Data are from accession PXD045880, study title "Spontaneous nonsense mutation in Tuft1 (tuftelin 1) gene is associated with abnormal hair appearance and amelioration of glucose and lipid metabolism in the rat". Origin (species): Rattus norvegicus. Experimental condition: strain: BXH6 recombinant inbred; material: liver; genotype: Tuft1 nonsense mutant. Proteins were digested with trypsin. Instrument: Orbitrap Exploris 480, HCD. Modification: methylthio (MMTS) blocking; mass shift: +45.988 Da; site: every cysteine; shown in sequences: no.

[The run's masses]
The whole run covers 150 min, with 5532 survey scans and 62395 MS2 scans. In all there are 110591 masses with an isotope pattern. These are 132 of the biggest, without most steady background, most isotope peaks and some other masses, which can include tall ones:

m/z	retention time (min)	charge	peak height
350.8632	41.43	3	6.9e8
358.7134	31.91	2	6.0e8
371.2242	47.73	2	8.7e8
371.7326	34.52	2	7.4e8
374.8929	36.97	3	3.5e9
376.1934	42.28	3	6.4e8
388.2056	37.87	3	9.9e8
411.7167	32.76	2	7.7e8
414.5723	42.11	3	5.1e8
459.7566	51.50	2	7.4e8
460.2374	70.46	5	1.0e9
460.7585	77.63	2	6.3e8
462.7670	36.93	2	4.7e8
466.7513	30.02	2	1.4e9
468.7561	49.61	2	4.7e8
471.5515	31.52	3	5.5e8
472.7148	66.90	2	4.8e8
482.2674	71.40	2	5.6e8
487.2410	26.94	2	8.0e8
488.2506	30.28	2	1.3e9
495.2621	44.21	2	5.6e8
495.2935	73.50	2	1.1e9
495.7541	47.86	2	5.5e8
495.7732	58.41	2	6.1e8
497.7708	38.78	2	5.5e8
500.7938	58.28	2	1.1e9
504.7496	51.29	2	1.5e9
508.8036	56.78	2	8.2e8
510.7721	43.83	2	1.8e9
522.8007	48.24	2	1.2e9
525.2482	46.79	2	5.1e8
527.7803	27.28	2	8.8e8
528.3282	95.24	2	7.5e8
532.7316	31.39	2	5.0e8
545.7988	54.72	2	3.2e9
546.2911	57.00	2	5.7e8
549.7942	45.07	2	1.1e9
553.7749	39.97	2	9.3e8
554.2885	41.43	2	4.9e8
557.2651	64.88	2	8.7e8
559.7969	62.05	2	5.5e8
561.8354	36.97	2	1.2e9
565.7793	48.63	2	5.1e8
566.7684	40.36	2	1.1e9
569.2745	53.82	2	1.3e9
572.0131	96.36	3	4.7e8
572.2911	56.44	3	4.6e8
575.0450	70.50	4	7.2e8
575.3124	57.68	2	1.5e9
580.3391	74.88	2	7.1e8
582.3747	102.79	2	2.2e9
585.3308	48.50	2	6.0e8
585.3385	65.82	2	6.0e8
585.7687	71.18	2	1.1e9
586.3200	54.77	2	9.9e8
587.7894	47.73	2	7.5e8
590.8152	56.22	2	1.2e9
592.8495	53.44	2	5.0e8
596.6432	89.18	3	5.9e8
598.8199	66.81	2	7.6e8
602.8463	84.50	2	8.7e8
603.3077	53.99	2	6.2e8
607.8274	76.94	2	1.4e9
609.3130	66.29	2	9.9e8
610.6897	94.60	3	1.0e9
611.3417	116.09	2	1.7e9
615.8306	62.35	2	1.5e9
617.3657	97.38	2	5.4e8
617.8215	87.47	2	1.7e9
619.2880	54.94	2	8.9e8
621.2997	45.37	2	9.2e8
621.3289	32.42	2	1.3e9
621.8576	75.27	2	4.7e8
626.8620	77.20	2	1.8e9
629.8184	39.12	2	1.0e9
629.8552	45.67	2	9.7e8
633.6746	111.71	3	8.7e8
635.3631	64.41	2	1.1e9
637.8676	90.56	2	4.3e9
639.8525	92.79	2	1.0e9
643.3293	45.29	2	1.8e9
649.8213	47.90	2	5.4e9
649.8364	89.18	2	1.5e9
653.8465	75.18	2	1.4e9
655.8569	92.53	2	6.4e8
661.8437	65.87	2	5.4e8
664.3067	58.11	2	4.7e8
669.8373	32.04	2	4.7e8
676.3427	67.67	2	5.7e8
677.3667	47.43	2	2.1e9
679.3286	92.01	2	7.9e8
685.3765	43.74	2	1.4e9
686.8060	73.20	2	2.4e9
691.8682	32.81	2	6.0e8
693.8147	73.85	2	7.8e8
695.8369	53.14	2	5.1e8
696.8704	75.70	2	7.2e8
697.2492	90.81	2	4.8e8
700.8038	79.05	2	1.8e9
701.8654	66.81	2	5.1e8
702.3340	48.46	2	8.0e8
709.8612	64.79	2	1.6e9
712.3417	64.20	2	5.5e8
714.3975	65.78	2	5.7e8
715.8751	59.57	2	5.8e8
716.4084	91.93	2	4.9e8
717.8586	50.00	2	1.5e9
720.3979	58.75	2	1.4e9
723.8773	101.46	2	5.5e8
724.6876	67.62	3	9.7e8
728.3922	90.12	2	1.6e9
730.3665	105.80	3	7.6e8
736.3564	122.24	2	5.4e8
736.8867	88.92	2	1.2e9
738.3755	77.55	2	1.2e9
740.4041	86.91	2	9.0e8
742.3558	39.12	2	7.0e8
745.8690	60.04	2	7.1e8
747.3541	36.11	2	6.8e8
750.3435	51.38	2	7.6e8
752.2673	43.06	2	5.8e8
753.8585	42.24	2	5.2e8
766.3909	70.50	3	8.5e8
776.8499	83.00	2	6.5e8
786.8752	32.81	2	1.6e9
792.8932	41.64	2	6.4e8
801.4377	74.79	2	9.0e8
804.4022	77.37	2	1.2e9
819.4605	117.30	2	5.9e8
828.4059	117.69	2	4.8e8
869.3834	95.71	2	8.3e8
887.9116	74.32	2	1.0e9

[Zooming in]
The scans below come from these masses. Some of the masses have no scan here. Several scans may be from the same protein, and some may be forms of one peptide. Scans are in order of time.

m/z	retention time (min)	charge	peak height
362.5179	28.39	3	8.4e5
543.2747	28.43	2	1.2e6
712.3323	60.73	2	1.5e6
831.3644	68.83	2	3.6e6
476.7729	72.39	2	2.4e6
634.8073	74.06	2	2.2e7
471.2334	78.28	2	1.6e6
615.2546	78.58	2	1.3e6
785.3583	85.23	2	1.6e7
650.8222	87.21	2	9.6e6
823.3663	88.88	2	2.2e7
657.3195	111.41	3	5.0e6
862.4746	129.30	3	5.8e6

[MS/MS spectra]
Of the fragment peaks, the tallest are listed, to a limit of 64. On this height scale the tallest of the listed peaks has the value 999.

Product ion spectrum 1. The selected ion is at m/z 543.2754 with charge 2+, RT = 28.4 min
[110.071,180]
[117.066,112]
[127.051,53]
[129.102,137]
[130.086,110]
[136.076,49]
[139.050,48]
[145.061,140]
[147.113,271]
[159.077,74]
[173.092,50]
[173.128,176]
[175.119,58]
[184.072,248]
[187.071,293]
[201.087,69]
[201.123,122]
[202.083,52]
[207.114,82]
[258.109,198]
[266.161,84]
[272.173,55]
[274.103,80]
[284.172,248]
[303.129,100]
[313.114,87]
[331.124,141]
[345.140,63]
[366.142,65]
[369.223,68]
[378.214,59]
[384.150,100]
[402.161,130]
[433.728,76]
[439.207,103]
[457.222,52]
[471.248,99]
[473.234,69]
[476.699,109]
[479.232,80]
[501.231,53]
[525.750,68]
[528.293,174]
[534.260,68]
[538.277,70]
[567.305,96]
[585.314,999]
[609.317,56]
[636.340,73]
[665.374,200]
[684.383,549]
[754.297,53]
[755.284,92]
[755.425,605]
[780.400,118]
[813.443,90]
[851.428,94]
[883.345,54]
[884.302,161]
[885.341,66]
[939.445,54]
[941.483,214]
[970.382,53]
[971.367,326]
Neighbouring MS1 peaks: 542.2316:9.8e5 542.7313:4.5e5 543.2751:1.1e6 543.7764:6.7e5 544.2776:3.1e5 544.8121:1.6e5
Leading candidate: GSGEAVGPFHK (secure)
From: Vasopressin V1a receptor (Avpr1a, P30560)
Peak annotations: 585.314 -> y5, 755.425 -> y7, 684.383 -> y6, 187.071 -> internal GE, 147.113 -> y1, 184.072 -> b3-H2O, 284.172 -> y2, 941.483 -> y9, 258.109 -> internal GEA, 110.071 -> H immonium, 528.293 -> y4, 331.124 -> b4, 145.061 -> b2, 129.102 -> y1-H2O, 402.161 -> b5, 117.066 -> a2, 130.086 -> y1-NH3, 439.207 -> internal GPFH, 303.129 -> a4, 384.150 -> b5-H2O, 471.248 -> y9^2+, 313.114 -> b4-H2O, 266.161 -> y2-H2O, 274.103 -> internal SGE, 433.728 -> y8-H2O^2+, 159.077 -> internal GE-CO, 473.234 -> a6, 201.087 -> internal EA, 345.140 -> internal SGEA, 378.214 -> y7^2+, 501.231 -> b6, 127.051 -> b2-H2O, 202.083 -> b3, 173.092 -> internal EA-CO

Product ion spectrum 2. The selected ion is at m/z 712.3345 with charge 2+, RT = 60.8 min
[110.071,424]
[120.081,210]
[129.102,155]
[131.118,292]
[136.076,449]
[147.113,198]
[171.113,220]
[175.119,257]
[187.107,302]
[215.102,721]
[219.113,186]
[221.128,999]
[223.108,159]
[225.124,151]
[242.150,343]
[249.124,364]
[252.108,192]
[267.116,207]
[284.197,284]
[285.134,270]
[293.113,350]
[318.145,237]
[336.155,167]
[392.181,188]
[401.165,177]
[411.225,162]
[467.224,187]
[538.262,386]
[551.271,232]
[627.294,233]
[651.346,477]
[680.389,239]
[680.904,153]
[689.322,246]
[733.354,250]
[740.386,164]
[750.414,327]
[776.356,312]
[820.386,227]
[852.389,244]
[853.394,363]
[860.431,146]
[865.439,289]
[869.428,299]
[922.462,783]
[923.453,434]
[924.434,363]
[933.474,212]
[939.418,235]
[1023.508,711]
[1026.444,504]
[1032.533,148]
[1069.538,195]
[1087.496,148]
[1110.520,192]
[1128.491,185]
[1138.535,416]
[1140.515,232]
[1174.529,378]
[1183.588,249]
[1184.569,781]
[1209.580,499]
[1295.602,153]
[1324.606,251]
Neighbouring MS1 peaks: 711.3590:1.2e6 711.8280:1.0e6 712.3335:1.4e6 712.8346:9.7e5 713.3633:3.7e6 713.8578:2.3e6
Leading candidate: VDADTGDVLAYER (probable)
From: Cadherin-5 (Cdh5, F1M7E5)
Peak annotations: 922.462 -> y8, 215.102 -> b2, 1023.508 -> y9, 1209.580 -> y11, 651.346 -> y5, 136.076 -> Y immonium, 1138.535 -> y10, 538.262 -> y4, 750.414 -> y6, 187.107 -> a2, 865.439 -> y7, 284.197 -> internal VLA, 175.119 -> y1, 1324.606 -> y12, 467.224 -> y3, 401.165 -> b4

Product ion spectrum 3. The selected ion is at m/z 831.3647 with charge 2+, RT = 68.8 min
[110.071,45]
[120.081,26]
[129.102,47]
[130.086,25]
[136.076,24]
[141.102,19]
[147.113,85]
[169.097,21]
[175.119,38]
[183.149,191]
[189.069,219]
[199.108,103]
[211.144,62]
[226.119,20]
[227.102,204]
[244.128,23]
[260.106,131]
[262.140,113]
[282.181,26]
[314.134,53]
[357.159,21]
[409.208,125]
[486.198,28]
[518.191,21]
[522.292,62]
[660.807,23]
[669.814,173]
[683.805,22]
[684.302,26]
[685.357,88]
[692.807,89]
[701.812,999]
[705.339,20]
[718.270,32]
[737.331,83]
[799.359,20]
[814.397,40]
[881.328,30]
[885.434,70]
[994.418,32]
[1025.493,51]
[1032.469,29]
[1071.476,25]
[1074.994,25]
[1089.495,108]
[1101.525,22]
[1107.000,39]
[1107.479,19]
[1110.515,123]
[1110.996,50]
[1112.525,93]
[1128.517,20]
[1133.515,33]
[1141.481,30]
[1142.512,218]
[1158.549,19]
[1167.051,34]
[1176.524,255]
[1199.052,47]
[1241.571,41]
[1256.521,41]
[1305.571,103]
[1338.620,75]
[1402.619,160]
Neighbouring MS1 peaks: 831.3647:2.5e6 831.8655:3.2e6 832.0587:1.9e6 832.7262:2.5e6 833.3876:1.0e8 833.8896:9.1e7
Leading candidate: MGAPESGM[Oxidation]AEYLFDK (secure)
From: Ferritin heavy chain (Fth1, P19132)
Peak annotations: 701.812 -> y12^2+, 1176.524 -> y10, 189.069 -> b2, 227.102 -> internal PE, 669.814 -> y12-CH4SO^2+, 1402.619 -> y12, 260.106 -> b3, 409.208 -> y3, 262.140 -> y2, 1089.495 -> y9, 199.108 -> internal PE-CO, 1305.571 -> y11, 1112.525 -> y10-CH4SO, 692.807 -> y12-H2O^2+, 685.357 -> y5, 147.113 -> y1, 737.331 -> y13^2+, 1338.620 -> y12-CH4SO, 885.434 -> y7, 522.292 -> y4, 314.134 -> internal PES, 1025.493 -> y9-CH4SO, 129.102 -> y1-H2O, 1241.571 -> y11-CH4SO, 814.397 -> y6, 1032.469 -> y8, 486.198 -> b5, 120.081 -> F immonium, 130.086 -> y1-NH3, 1071.476 -> y9-H2O, 136.076 -> Y immonium, 244.128 -> y2-H2O, 357.159 -> b4, 518.191 -> internal PESGM[Oxidation], 169.097 -> internal AP, 226.119 -> internal GAP, 799.359 -> parent-CH4SO^2+, 141.102 -> internal AP-CO

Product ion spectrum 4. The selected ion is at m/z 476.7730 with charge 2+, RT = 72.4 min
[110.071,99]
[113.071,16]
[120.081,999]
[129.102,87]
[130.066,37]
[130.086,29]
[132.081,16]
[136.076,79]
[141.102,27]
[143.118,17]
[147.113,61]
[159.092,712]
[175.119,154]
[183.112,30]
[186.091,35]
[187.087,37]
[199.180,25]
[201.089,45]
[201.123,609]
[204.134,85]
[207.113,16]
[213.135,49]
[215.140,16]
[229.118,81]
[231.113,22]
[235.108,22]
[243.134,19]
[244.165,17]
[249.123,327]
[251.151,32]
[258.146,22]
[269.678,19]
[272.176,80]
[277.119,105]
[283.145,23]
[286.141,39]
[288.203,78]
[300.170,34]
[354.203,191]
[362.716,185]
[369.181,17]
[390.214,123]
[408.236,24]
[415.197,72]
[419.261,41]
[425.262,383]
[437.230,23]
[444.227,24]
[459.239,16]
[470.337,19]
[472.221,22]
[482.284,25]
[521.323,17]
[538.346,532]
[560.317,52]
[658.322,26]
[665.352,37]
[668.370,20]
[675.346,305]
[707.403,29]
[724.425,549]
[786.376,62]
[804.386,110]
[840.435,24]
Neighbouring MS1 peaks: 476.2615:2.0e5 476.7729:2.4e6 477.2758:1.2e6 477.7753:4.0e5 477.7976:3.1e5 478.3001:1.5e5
Leading candidate: DLWLHIR (secure)
From: Glutamyl aminopeptidase (Enpep, P50123)
Peak annotations: 159.092 -> W immonium, 201.123 -> a2, 724.425 -> y5, 538.346 -> y4, 425.262 -> y3, 354.203 -> y5-NH3^2+, 362.716 -> y5^2+, 175.119 -> y1, 110.071 -> H immonium, 229.118 -> b2, 272.176 -> internal LW-CO, 288.203 -> y2, 415.197 -> b3, 419.261 -> y6^2+, 300.170 -> internal LW, 251.151 -> internal LH, 707.403 -> y5-NH3, 408.236 -> y3-NH3, 437.230 -> internal WLH, 269.678 -> y4^2+, 521.323 -> y4-NH3

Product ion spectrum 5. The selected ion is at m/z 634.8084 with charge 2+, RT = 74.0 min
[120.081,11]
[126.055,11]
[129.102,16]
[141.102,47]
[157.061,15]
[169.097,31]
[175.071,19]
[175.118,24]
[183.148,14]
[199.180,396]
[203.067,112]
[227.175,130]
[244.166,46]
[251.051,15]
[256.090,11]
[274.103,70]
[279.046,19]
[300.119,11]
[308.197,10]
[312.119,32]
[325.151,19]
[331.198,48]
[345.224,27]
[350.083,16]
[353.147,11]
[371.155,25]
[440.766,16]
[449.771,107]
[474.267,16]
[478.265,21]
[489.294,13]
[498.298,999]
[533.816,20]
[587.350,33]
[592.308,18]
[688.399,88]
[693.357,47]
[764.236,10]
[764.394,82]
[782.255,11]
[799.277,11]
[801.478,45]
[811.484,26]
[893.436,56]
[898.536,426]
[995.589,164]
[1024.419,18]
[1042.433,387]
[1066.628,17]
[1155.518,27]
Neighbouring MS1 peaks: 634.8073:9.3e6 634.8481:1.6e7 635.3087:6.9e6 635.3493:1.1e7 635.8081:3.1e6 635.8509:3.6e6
Leading candidate: LICEATNFSPK (secure)
From: Igh-6 protein (Igh-6, Q569B3)
Peak annotations: 199.180 -> a2, 1042.433 -> y9, 227.175 -> b2, 764.394 -> y7, 893.436 -> y8, 331.198 -> y3, 693.357 -> y6, 244.166 -> y2, 1155.518 -> y10, 478.265 -> y4, 592.308 -> y5, 1024.419 -> y9-H2O, 129.102 -> y1-H2O, 350.083 -> internal CEA, 120.081 -> F immonium

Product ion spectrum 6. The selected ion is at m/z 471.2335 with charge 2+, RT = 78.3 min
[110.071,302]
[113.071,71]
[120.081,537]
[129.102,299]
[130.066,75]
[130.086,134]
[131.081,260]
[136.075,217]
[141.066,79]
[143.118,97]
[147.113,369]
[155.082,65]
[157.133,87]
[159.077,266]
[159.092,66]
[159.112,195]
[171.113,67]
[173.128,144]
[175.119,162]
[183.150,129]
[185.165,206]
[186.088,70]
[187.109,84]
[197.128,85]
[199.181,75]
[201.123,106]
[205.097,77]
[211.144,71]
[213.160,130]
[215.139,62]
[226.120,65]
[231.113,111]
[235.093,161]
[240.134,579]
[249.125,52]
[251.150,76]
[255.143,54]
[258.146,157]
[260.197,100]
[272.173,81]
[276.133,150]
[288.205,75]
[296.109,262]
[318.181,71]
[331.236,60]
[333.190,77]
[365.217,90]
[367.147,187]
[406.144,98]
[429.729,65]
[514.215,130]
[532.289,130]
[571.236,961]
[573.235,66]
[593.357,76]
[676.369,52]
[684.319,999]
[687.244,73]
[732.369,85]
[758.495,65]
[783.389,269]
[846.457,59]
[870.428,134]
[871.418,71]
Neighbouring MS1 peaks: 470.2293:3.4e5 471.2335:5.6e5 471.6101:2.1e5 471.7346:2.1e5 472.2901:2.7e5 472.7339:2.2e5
Leading candidate: ASVLGFACK (secure)
From: Glutamyl aminopeptidase (Enpep, P50123)
Peak annotations: 684.319 -> y6, 571.236 -> y5, 240.134 -> b3-H2O, 120.081 -> F immonium, 147.113 -> y1, 129.102 -> y1-H2O, 783.389 -> y7, 159.077 -> b2, 296.109 -> y2, 131.081 -> a2, 185.165 -> internal VL-CO, 159.112 -> internal SV-CO, 367.147 -> y3, 258.146 -> b3, 276.133 -> internal GFA, 130.086 -> y1-NH3, 870.428 -> y8, 213.160 -> internal VL, 514.215 -> y4, 143.118 -> internal LG-CO, 187.109 -> internal SV, 141.066 -> b2-H2O, 205.097 -> internal GF, 318.181 -> internal LGF, 171.113 -> internal LG

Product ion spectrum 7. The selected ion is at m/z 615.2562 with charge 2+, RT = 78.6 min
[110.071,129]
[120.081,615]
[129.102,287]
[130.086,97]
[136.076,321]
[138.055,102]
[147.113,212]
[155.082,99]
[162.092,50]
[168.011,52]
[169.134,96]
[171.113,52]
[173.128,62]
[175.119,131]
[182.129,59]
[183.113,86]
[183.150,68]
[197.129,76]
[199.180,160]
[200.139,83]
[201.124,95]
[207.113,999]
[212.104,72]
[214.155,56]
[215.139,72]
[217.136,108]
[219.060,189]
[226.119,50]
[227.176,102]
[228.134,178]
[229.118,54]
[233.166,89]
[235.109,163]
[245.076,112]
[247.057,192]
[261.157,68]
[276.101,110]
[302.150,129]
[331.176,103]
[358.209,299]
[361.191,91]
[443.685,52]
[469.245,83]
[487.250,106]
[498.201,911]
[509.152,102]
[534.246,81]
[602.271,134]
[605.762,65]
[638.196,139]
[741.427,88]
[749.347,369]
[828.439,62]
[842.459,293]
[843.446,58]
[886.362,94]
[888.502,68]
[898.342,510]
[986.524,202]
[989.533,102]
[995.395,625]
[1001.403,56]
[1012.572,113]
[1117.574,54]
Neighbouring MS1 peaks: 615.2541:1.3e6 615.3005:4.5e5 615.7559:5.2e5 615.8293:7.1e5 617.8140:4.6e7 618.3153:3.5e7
Leading candidate: SFPCFDEPNK (secure)
From: Glutamyl aminopeptidase (Enpep, P50123)
Peak annotations: 207.113 -> a2, 498.201 -> y8^2+, 995.395 -> y8, 120.081 -> F immonium, 898.342 -> y7, 749.347 -> y6, 358.209 -> y3, 129.102 -> y1-H2O, 147.113 -> y1, 247.057 -> internal PC, 219.060 -> internal PC-CO, 235.109 -> b2, 638.196 -> internal PCFDE, 602.271 -> y5, 245.076 -> internal DE, 487.250 -> y4, 509.152 -> internal PCFD, 130.086 -> y1-NH3, 469.245 -> y4-H2O, 212.104 -> internal PN, 261.157 -> y2

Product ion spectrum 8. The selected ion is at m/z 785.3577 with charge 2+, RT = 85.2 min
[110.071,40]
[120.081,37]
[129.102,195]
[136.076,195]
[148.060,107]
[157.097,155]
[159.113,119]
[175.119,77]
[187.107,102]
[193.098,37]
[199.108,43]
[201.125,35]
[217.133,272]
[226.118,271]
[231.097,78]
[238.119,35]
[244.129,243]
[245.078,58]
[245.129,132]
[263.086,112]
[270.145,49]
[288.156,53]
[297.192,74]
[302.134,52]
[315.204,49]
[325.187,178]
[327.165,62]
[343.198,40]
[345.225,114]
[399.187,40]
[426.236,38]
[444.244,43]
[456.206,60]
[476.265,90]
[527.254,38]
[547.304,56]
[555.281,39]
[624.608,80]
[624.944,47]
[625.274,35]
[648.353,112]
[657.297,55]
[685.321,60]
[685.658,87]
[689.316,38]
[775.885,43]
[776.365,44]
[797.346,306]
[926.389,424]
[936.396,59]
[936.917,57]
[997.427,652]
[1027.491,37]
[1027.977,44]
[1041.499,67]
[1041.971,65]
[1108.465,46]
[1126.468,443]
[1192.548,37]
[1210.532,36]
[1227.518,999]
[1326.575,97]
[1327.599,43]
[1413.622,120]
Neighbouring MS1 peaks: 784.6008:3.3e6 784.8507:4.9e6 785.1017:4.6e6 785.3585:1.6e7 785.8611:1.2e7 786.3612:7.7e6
Leading candidate: GVSVTEAECTAMGLR (secure)
From: RCG20363, isoform CRA_a (Mtarc1, A6JGP5)
Peak annotations: 1227.518 -> y11, 997.427 -> y9, 1126.468 -> y10, 926.389 -> y8, 797.346 -> y7, 226.118 -> b3-H2O, 244.129 -> b3, 129.102 -> a2, 325.187 -> b4-H2O, 157.097 -> b2, 1413.622 -> y13, 159.113 -> internal VS-CO, 345.225 -> y3, 648.353 -> y6, 187.107 -> internal VS, 1326.575 -> y12, 476.265 -> y4, 231.097 -> internal TE, 175.119 -> y1, 547.304 -> y5, 288.156 -> internal SVT, 302.134 -> internal TEA, 270.145 -> internal SVT-H2O, 315.204 -> a4, 1108.465 -> y10-H2O, 444.244 -> b5, 343.198 -> b4, 555.281 -> b6-H2O, 426.236 -> b5-H2O, 201.125 -> internal VT

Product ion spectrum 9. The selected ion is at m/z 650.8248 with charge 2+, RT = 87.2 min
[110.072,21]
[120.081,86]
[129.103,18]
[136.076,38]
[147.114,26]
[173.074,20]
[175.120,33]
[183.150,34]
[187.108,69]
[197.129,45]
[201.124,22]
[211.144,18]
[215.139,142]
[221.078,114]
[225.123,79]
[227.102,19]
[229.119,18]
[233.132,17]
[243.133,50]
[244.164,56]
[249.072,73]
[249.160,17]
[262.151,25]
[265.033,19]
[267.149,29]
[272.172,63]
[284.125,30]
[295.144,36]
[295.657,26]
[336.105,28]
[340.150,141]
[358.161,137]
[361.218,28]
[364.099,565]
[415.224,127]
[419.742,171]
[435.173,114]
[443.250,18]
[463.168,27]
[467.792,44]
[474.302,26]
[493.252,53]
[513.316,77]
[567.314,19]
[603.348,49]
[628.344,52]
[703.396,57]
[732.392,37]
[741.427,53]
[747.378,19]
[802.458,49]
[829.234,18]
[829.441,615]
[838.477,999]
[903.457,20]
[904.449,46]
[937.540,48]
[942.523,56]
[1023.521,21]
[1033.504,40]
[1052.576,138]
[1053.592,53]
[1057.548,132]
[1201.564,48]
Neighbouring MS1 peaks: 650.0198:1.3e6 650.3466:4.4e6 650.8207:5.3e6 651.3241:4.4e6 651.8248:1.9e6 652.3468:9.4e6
Leading candidate: VCDVPLDQLPR (secure)
From: Phosphoglycerate mutase (Bpgm, Q7TP58)
Peak annotations: 838.477 -> y7, 364.099 -> b3, 419.742 -> y7^2+, 1052.576 -> y9, 435.173 -> a4, 221.078 -> a2, 513.316 -> y4, 249.072 -> b2, 272.172 -> y2, 741.427 -> y6, 628.344 -> y5, 937.540 -> y8, 1201.564 -> y10, 197.129 -> internal VP, 183.150 -> internal PL-CO, 175.120 -> y1, 336.105 -> a3, 463.168 -> b4, 201.124 -> internal LD-CO, 567.314 -> internal PLDQL, 265.033 -> internal CD, 229.119 -> internal LD, 211.144 -> internal PL
Likely interfering peptide: ELDLPEELVSR (2+, m/z 650.34): 243.133 -> b2, 262.151 -> y2, 358.161 -> b3, 361.218 -> y3, 474.302 -> y4, 603.348 -> y5, 732.392 -> y6, 829.441 -> y7, 942.523 -> y8, 1057.548 -> y9

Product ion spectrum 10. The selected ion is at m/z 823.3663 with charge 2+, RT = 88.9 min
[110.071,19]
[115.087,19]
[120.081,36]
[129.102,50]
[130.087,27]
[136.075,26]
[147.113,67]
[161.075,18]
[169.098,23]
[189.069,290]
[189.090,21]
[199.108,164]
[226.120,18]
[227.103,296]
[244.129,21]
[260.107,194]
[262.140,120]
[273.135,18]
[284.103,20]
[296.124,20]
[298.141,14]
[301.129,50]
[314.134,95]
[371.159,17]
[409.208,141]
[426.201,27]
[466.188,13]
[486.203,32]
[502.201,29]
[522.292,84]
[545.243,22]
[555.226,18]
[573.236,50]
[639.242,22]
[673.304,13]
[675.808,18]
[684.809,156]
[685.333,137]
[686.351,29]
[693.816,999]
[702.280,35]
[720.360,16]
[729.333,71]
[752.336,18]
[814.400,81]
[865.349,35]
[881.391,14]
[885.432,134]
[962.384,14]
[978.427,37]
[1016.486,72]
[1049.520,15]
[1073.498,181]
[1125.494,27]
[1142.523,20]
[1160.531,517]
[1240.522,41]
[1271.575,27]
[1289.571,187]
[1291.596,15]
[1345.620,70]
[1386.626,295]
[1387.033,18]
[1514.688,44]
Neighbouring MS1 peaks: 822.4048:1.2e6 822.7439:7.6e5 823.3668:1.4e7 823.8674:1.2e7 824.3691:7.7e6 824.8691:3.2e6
Relative to scan 3, this peptide measures about 16.00 Da lighter. Recurring here: scan 3's b3, b5, y1, y2, y3, y4, y6 and y7. Shifted by that mass, divided by the ion's charge: that scan's y9 to 1073.498, y10 to 1160.531, y11 to 1289.571, y12 to 1386.626, y12^2+ to 693.816.
Leading candidate: MGAPESGMAEYLFDK (secure)
From: Ferritin heavy chain (Fth1, P19132)
Peak annotations: 693.816 -> y12^2+, 1160.531 -> y10, 227.103 -> internal PE, 1386.626 -> y12, 189.069 -> b2, 260.107 -> b3, 1289.571 -> y11, 1073.498 -> y9, 199.108 -> internal PE-CO, 684.809 -> y12-H2O^2+, 409.208 -> y3, 885.432 -> y7, 262.140 -> y2, 314.134 -> internal PES, 522.292 -> y4, 814.400 -> y6, 729.333 -> y13^2+, 147.113 -> y1, 129.102 -> y1-H2O, 573.236 -> b6, 1514.688 -> y14, 120.081 -> F immonium, 486.203 -> b5, 130.087 -> y1-NH3, 136.075 -> Y immonium, 169.098 -> internal AP, 244.129 -> y2-H2O, 296.124 -> internal PES-H2O, 1142.523 -> y10-H2O, 226.120 -> internal GAP, 161.075 -> a2, 555.226 -> b6-H2O, 371.159 -> internal PESG, 298.141 -> internal APE

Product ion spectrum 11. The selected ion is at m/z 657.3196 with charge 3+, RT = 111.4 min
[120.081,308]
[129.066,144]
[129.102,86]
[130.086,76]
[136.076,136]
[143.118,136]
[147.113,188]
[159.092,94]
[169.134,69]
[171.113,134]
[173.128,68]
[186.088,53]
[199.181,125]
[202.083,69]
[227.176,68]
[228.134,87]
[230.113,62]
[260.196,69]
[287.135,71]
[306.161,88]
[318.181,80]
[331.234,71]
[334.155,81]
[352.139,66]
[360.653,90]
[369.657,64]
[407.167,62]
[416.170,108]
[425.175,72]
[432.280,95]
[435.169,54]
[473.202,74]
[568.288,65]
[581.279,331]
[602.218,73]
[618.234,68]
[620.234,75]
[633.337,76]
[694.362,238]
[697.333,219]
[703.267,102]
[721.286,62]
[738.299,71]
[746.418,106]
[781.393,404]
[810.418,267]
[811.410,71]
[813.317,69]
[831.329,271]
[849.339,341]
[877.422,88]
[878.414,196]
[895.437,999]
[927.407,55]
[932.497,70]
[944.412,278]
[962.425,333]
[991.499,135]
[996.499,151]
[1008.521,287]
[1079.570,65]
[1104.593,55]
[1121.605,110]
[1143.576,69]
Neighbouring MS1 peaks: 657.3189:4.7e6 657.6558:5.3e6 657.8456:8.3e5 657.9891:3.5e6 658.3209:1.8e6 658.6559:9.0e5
Leading candidate: AGGTGEM[Oxidation]TQLLNSLCTAIK (secure)
From: Fructose-1,6-bisphosphatase 1 (Fbp1, P19112)
Peak annotations: 895.437 -> y8, 781.393 -> y7, 849.339 -> b9, 962.425 -> b10, 581.279 -> y5, 1008.521 -> y9, 944.412 -> b10-H2O, 831.329 -> b9-H2O, 694.362 -> y6, 878.414 -> y8-NH3, 147.113 -> y1, 129.066 -> b2, 991.499 -> y9-NH3, 199.181 -> internal LL-CO, 1121.605 -> y10, 703.267 -> b8-H2O, 432.280 -> y4, 877.422 -> y8-H2O, 228.134 -> internal LN, 129.102 -> y1-H2O, 130.086 -> y1-NH3, 620.234 -> b7, 473.202 -> b6, 602.218 -> b7-H2O, 287.135 -> b4, 331.234 -> y3, 260.196 -> y2, 202.083 -> internal NS, 227.176 -> internal LL, 721.286 -> b8, 230.113 -> internal TQ, 186.088 -> b3

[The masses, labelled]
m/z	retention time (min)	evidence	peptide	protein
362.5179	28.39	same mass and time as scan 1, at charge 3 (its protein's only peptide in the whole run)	GSGEAVGPFHK	Avpr1a (rests on one peptide)
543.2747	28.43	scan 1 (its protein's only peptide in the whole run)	GSGEAVGPFHK	Avpr1a (rests on one peptide)
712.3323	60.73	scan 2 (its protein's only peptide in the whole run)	VDADTGDVLAYER	Cdh5 (rests on one peptide)
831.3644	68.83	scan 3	MGAPESGM[Oxidation]AEYLFDK	Fth1
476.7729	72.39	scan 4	DLWLHIR	Enpep
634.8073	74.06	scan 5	LICEATNFSPK	Igh-6
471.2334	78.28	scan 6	ASVLGFACK	Enpep
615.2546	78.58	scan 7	SFPCFDEPNK	Enpep
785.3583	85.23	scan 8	GVSVTEAECTAMGLR	Mtarc1
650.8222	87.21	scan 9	VCDVPLDQLPR	Bpgm
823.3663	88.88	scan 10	MGAPESGMAEYLFDK	Fth1
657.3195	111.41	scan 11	AGGTGEM[Oxidation]TQLLNSLCTAIK	Fbp1
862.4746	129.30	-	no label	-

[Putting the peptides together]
- Scans 4, 6 and 7: 3 peptides of Glutamyl aminopeptidase (Enpep, P50123). These scans cover residues 123-129, 222-231 and 737-745 of its 945 residues.